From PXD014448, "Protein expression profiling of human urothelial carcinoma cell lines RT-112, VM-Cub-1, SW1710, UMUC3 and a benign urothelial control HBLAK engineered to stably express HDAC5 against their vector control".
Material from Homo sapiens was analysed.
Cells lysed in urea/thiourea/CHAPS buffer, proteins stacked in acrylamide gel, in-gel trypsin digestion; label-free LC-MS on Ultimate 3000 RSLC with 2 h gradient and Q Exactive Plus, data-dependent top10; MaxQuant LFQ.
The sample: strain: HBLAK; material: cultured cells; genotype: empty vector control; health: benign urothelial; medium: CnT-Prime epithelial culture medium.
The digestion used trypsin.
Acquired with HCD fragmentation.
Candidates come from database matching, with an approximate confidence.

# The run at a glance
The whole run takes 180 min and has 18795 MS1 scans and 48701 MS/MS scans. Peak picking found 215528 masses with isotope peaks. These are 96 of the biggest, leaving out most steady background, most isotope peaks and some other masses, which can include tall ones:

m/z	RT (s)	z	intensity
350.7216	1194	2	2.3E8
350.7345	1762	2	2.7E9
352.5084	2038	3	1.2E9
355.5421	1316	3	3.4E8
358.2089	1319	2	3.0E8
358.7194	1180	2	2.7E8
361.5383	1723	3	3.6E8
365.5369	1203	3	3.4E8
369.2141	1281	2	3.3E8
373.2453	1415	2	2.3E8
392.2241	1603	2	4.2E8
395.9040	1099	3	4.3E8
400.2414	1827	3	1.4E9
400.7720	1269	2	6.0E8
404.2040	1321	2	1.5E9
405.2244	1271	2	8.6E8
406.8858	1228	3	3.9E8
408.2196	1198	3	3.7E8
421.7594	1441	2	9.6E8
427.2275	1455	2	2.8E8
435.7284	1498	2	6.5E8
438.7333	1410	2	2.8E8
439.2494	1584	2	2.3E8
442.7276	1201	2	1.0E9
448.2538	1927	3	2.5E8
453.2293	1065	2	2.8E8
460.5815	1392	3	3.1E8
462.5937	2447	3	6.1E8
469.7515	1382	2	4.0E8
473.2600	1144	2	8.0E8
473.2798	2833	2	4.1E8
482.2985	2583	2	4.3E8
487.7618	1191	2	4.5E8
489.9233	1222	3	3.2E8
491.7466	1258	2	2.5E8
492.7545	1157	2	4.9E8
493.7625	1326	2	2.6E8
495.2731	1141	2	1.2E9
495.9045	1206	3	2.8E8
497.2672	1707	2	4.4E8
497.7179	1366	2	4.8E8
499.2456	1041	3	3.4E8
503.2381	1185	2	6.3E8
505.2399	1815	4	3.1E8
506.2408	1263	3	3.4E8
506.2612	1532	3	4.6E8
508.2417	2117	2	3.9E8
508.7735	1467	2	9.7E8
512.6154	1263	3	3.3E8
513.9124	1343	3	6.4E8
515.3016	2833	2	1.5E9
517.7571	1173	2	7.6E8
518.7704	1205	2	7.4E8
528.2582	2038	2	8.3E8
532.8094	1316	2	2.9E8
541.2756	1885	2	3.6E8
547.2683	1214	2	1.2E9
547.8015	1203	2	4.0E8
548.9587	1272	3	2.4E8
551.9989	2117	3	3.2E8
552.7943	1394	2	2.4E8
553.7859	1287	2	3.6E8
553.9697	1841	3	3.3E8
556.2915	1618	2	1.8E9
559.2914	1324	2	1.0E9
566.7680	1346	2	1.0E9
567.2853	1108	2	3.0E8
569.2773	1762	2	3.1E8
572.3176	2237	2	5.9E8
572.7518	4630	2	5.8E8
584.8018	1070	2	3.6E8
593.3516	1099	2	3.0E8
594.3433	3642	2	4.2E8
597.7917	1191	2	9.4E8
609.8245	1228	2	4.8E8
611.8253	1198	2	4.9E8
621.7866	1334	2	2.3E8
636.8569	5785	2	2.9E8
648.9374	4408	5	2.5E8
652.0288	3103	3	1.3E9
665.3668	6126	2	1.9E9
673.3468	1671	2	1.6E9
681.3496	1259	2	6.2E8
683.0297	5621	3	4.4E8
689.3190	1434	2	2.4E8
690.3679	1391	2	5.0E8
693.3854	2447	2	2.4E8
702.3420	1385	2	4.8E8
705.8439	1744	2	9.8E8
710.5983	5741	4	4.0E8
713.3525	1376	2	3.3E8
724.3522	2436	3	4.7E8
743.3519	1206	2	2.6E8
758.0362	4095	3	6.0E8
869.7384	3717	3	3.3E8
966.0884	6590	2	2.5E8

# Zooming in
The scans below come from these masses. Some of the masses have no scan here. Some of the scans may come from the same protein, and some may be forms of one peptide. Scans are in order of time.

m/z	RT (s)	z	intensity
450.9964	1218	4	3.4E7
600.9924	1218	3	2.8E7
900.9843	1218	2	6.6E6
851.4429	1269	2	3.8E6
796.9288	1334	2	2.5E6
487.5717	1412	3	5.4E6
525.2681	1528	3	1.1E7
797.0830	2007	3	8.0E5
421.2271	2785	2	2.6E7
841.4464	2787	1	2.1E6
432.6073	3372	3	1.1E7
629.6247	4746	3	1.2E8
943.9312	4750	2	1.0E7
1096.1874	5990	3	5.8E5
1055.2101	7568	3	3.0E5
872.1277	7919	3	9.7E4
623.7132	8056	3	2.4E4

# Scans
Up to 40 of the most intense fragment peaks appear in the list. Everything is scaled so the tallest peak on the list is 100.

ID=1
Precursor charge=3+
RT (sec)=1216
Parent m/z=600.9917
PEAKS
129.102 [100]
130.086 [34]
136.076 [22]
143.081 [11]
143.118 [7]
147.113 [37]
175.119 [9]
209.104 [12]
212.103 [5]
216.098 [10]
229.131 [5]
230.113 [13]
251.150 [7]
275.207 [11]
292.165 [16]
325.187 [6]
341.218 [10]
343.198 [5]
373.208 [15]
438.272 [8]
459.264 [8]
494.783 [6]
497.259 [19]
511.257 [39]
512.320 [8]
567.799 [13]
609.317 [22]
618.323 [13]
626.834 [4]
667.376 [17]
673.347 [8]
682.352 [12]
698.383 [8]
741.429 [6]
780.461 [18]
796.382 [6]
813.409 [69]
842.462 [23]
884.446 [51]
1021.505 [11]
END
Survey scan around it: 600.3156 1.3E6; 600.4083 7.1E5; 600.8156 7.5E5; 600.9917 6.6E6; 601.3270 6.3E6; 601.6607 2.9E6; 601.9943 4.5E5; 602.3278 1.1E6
Putative peptide: RLLEGEDAHLTQYKK
Posterior probability: 99%
Alternatives: none
Source protein: Keratin, type I cytoskeletal 17 (KRT17, Q04695) (or a close relative), a common contaminant
Peak identities: 129.102 -> y1-H2O | 813.409 -> b7 | 884.446 -> b8 | 511.257 -> b9^2 | 147.113 -> y1 | 130.086 -> y1-NH3 | 136.076 -> immonium Y | 609.317 -> b11-H2O^2 | 780.461 -> y6 | 667.376 -> y5 | 292.165 -> YK internal | 230.113 -> TQ internal | 567.799 -> b10^2 | 618.323 -> b11^2 | 209.104 -> AH internal | 682.352 -> b12^2 | 275.207 -> y2 | 1021.505 -> b9 | 512.320 -> b4 | 698.383 -> b6 | 673.347 -> b12-H2O^2 | 459.264 -> y7^2 | 438.272 -> y3 | 251.150 -> HL internal | 796.382 -> b7-NH3 | 494.783 -> y8^2 | 325.187 -> y5-H2O^2 | 343.198 -> LTQ internal | 212.103 -> TQ-H2O internal

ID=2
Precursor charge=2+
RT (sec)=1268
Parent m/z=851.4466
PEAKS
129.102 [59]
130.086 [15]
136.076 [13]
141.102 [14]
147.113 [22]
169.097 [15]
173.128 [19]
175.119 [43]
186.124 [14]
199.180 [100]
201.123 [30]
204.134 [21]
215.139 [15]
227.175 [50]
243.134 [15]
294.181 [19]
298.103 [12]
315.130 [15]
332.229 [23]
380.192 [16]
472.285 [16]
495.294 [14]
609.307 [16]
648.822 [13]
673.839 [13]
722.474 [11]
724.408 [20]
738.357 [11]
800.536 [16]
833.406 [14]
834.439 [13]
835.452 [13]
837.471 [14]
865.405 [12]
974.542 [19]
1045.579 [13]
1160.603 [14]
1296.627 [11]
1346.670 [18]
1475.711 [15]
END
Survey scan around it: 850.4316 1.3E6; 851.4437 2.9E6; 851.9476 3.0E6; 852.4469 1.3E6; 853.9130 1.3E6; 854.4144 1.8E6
Putative peptide: LLEGEDAHLTQYK(cam)K
Posterior probability: 75%
Alternatives: none
Source protein: Keratin, type I cytoskeletal 17 (KRT17, Q04695) (or a close relative), a common contaminant, if the peptide is right
Peak identities: 199.180 -> a2 | 129.102 -> y1-H2O | 227.175 -> b2 | 332.229 -> y2 | 147.113 -> y1 | 974.542 -> y7 | 1346.670 -> y11 | 243.134 -> LE internal | 130.086 -> y1-NH3 | 215.139 -> LT internal | 1475.711 -> y12 | 1160.603 -> y9 | 495.294 -> y3 | 136.076 -> immonium Y | 1045.579 -> y8 | 673.839 -> y11^2 | 865.405 -> b8 | 738.357 -> y12^2

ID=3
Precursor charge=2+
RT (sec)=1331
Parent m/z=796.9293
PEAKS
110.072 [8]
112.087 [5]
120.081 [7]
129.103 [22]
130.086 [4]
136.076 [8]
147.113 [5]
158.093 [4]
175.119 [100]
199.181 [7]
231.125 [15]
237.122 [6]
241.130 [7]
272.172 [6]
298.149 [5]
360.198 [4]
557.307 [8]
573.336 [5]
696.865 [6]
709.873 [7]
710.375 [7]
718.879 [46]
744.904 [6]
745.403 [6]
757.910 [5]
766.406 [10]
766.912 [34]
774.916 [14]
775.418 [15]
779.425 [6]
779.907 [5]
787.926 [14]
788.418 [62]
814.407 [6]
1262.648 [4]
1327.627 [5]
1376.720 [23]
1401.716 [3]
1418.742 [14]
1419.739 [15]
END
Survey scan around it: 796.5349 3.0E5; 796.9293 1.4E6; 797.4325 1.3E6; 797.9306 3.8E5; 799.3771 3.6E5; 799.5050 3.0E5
Putative peptide: (cam)-TRLEQEIATYRR
Posterior probability: 15%
Alternatives: TRLE(cam)QEIATYRR, probability 10%
Source protein: Keratin, type I cytoskeletal 17 (KRT17, Q04695) (or a close relative), a common contaminant, if the peptide is right
Peak identities, assuming the first: 175.119 -> y1 | 788.418 -> prec-NH3^2 | 1419.739 -> b11+i | 1418.742 -> b11 | 787.926 -> prec-H2O^2 | 557.307 -> b4 | 136.076 -> immonium Y | 710.375 -> b11^2+i | 709.873 -> b11^2 | 814.407 -> b6 | 112.087 -> immonium R-NH3 | 298.149 -> b2-NH3 | 158.093 -> y1-NH3 | 1262.648 -> b10 | 1401.716 -> b11-NH3

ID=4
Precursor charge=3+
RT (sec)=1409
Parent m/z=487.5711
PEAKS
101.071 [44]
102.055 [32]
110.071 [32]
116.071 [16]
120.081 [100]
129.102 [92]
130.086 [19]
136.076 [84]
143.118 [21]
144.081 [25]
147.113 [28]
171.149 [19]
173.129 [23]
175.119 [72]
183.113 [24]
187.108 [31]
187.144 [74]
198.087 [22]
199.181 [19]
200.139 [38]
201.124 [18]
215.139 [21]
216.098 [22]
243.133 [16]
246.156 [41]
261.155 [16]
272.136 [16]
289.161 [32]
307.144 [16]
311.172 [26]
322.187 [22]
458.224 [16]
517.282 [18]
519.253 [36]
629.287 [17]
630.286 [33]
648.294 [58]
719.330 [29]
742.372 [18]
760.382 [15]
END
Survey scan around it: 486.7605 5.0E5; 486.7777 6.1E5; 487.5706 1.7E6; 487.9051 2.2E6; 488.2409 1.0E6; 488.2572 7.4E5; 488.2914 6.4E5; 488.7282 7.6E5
Putative peptide: (cam)-ASLEGNLAETENR
Posterior probability: 75%
Alternatives: none
Source protein: Keratin, type I cytoskeletal 17 (KRT17, Q04695) (or a close relative), a common contaminant, if the peptide is right
Peak identities: 175.119 -> y1 | 648.294 -> y5 | 101.071 -> a1 | 519.253 -> y4 | 630.286 -> y5-H2O | 102.055 -> immonium E | 289.161 -> y2 | 719.330 -> y6 | 311.172 -> b3-H2O | 198.087 -> b2-H2O | 216.098 -> b2 | 742.372 -> b7 | 629.287 -> b6 | 458.224 -> b4 | 272.136 -> y2-NH3

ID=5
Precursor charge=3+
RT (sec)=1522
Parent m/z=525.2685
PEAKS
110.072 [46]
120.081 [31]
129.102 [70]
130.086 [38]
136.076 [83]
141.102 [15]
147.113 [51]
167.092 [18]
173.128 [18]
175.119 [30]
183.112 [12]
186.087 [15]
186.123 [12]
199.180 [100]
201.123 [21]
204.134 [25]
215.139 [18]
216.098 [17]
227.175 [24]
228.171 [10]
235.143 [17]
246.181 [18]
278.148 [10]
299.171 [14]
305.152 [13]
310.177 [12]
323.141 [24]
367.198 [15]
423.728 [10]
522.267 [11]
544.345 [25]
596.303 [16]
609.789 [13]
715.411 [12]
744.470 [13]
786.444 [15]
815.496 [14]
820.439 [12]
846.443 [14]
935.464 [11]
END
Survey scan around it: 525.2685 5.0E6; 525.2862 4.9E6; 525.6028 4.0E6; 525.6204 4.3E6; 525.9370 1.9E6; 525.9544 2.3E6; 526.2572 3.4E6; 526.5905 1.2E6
Putative peptide: no reliable match

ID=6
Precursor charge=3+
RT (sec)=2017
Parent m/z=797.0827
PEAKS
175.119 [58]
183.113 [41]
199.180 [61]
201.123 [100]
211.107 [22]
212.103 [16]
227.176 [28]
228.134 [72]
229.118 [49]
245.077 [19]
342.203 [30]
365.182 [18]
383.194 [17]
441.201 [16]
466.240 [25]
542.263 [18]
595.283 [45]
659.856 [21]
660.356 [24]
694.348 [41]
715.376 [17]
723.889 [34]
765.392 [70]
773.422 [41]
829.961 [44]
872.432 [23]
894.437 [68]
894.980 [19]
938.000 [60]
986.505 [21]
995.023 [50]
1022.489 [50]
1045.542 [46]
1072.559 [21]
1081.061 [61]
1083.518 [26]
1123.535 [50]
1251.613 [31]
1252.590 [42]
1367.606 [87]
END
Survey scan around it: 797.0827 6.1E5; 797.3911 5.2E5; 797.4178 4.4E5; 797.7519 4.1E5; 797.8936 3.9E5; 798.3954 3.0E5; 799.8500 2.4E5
Putative peptide: EVATNSELVQSGK(cam)SEISELRR
Posterior probability: 25%
Alternatives: none
Source protein: Keratin, type I cytoskeletal 17 (KRT17, Q04695) (or a close relative), a common contaminant, if the peptide is right
Peak identities: 201.123 -> a2 | 228.134 -> VQ internal | 1081.061 -> y19^2 | 938.000 -> y16^2 | 175.119 -> y1 | 995.023 -> y17^2 | 229.118 -> b2 | 1045.542 -> y18^2 | 829.961 -> y14^2 | 773.422 -> y13^2 | 723.889 -> y12^2 | 342.203 -> ELV internal | 660.356 -> y11^2+i | 211.107 -> b2-H2O | 659.856 -> y11^2 | 986.505 -> y17-NH3^2 | 1072.559 -> y19-NH3^2 | 715.376 -> y12-NH3^2 | 383.194 -> b4-H2O

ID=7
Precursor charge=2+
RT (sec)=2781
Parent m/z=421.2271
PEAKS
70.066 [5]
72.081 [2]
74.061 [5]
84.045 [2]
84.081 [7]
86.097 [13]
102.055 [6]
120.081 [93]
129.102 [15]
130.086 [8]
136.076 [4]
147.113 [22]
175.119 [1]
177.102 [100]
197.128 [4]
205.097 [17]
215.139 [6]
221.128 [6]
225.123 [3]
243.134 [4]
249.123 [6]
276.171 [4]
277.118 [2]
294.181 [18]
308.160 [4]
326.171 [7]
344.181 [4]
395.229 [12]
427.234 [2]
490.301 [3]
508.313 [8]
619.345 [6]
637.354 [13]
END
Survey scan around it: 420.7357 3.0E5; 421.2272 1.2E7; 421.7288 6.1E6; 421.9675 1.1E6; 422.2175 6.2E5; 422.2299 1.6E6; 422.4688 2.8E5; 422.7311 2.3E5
Putative peptide: GFELTFK
Posterior probability: 99%
Alternatives: none
Source protein: Dolichyl-diphosphooligosaccharide--protein glycosyltransferase 48 kDa subunit (DDOST, P39656)
Peak identities: 177.102 -> a2 | 120.081 -> immonium F | 147.113 -> y1 | 294.181 -> y2 | 205.097 -> b2 | 129.102 -> y1-H2O | 86.097 -> immonium L/I | 637.354 -> y5 | 395.229 -> y3 | 130.086 -> y1-NH3 | 508.313 -> y4 | 326.171 -> ELT-H2O internal | 84.081 -> immonium K-NH3 | 619.345 -> y5-H2O | 102.055 -> immonium E | 221.128 -> TF-CO internal | 249.123 -> TF internal | 215.139 -> LT internal | 74.061 -> immonium T | 276.171 -> y2-H2O | 243.134 -> EL internal | 344.181 -> ELT internal | 197.128 -> LT-H2O internal | 490.301 -> y4-H2O | 225.123 -> EL-H2O internal | 84.045 -> immonium E-H2O | 277.118 -> FE internal

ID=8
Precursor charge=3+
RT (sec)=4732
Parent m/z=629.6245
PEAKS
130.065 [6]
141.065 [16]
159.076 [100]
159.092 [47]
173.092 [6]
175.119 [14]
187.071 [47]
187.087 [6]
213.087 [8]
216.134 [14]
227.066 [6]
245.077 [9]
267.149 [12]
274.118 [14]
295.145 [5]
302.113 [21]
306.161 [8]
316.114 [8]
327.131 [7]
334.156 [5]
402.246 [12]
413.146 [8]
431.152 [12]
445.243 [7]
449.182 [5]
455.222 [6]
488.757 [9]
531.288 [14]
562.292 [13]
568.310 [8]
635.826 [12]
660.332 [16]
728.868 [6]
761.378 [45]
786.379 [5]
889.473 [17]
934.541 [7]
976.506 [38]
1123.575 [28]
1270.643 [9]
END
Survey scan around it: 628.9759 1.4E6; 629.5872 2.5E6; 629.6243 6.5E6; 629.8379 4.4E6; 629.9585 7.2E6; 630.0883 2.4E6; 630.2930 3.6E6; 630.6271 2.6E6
Putative peptide: DAEDWFFSKTEELNR
Posterior probability: 99%
Alternatives: none
Source protein: Keratin, type I cytoskeletal 17 (KRT17, Q04695) (or a close relative), a common contaminant
Peak identities: 159.076 -> a2 | 187.071 -> b2 | 159.092 -> immonium W | 761.378 -> y6 | 976.506 -> y8 | 1123.575 -> y9 | 302.113 -> DW internal | 889.473 -> y7 | 660.332 -> y5 | 175.119 -> y1 | 216.134 -> SK internal | 531.288 -> y4 | 274.118 -> DW-CO internal | 562.292 -> y9^2 | 402.246 -> y3 | 635.826 -> y10^2 | 267.149 -> FF-CO internal | 1270.643 -> y10 | 488.757 -> y8^2 | 245.077 -> ED internal | 306.161 -> WF-CO internal | 316.114 -> b3 | 445.243 -> y7^2 | 227.066 -> ED-H2O internal | 728.868 -> y11^2 | 786.379 -> y12^2 | 449.182 -> DWF internal | 334.156 -> WF internal | 295.145 -> FF internal

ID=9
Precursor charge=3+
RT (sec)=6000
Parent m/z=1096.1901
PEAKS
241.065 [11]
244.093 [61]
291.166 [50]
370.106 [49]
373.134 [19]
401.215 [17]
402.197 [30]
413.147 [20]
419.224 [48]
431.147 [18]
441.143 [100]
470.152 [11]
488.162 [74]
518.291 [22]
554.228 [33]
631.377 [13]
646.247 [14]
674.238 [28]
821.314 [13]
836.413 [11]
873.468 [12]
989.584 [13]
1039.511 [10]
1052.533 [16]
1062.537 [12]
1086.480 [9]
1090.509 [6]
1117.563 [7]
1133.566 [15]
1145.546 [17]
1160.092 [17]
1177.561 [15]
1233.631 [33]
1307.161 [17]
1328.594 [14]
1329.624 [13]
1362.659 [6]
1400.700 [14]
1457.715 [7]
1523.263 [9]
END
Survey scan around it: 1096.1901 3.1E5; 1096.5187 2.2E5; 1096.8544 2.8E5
Putative peptide: (cam)-DAEDWFFSKTEELNREVATNSELVQSGK
Posterior probability: 40%
Alternatives: none
Source protein: Keratin, type I cytoskeletal 17 (KRT17, Q04695) (or a close relative), a common contaminant, if the peptide is right
Peak identities: 488.162 -> b4 | 244.093 -> b2 | 291.166 -> y3 | 419.224 -> y4 | 1233.631 -> y22^2 | 402.197 -> y4-NH3 | 674.238 -> b5 | 518.291 -> y5 | 373.134 -> b3 | 1307.161 -> y23^2 | 1160.092 -> y21^2 | 401.215 -> y4-H2O | 1052.533 -> y19^2 | 646.247 -> a5 | 1328.594 -> b22^2 | 821.314 -> b6 | 631.377 -> y6 | 1062.537 -> y10 | 470.152 -> b4-H2O | 1457.715 -> y25^2 | 1090.509 -> prec-NH3^3

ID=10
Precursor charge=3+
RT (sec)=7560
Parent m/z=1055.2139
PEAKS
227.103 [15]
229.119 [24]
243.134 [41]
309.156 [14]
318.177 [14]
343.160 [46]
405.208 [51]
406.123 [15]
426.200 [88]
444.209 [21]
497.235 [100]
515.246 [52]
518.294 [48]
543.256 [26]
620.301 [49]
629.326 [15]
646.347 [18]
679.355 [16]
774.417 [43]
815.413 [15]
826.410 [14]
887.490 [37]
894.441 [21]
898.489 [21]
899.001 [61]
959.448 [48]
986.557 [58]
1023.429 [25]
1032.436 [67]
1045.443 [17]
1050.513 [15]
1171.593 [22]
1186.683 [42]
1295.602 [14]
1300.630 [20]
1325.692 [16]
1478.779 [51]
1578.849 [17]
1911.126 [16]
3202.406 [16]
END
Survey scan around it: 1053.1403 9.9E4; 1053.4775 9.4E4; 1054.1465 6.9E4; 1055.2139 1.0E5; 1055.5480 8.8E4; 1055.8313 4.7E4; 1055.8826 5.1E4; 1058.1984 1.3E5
Putative peptide: (cam)-VGETAPPNAYTVTDLVEYSIVIQQLSNGK
Posterior probability: 40%
Alternatives: none
Source protein: Dolichyl-diphosphooligosaccharide--protein glycosyltransferase 48 kDa subunit (DDOST, P39656), if the peptide is right
Peak identities: 497.235 -> b5-H2O | 426.200 -> b4-H2O | 986.557 -> y9 | 515.246 -> b5 | 1478.779 -> y13 | 405.208 -> y4 | 518.294 -> y5 | 343.160 -> b3 | 774.417 -> y7 | 1186.683 -> y11 | 887.490 -> y8 | 543.256 -> PPNAY internal | 229.119 -> DL internal | 894.441 -> b9 | 444.209 -> b4 | 646.347 -> y6 | 629.326 -> y6-NH3 | 318.177 -> y3 | 309.156 -> PPN internal

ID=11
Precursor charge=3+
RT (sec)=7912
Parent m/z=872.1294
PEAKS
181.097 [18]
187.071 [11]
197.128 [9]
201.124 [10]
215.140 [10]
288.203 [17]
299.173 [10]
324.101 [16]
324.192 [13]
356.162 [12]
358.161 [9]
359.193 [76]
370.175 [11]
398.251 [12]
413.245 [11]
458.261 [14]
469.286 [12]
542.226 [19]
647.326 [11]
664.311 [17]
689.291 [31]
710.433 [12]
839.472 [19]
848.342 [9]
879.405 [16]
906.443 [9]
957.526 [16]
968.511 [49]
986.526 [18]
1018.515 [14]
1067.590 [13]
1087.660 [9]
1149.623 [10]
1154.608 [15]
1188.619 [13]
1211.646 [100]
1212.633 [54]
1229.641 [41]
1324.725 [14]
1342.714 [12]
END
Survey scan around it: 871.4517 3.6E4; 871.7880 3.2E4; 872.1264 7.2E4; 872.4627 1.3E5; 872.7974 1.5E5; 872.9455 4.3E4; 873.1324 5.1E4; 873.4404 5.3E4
Putative peptide: unknown

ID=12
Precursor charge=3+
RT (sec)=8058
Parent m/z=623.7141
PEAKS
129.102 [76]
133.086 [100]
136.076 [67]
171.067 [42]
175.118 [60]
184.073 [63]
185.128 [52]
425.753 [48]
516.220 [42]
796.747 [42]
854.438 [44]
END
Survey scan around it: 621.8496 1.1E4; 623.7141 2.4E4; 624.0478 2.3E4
Putative peptide: no reliable match

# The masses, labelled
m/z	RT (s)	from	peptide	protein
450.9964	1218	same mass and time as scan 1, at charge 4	RLLEGEDAHLTQYKK	KRT17 (or a close relative), a contaminant
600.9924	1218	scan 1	RLLEGEDAHLTQYKK	KRT17 (or a close relative), a contaminant
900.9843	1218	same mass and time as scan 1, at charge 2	RLLEGEDAHLTQYKK	KRT17 (or a close relative), a contaminant
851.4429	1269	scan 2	LLEGEDAHLTQYK(cam)K (uncertain)	KRT17 (or a close relative), a contaminant, if the peptide is right
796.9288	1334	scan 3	(cam)-TRLEQEIATYRR (only a guess)	KRT17 (or a close relative), a contaminant, if the peptide is right
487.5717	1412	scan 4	(cam)-ASLEGNLAETENR (uncertain)	KRT17 (or a close relative), a contaminant, if the peptide is right
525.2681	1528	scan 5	unknown	-
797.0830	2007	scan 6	EVATNSELVQSGK(cam)SEISELRR (only a guess)	KRT17 (or a close relative), a contaminant, if the peptide is right
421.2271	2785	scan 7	GFELTFK	DDOST
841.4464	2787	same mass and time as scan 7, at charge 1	GFELTFK	DDOST
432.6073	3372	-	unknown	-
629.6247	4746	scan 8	DAEDWFFSKTEELNR	KRT17 (or a close relative), a contaminant
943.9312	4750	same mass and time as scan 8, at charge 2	DAEDWFFSKTEELNR	KRT17 (or a close relative), a contaminant
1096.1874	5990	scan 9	(cam)-DAEDWFFSKTEELNREVATNSELVQSGK (only a guess)	KRT17 (or a close relative), a contaminant, if the peptide is right
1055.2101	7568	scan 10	(cam)-VGETAPPNAYTVTDLVEYSIVIQQLSNGK (only a guess)	DDOST, if the peptide is right
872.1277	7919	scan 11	unknown	-
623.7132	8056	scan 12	unknown	-

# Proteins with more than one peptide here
- Scans 1 and 8: 2 peptides of Keratin, type I cytoskeletal 17 (KRT17, Q04695), a common contaminant. These scans cover residues 270-284 and 386-400 of its 432 residues. Scans 2, 3, 4, 6 and 9 may belong here too.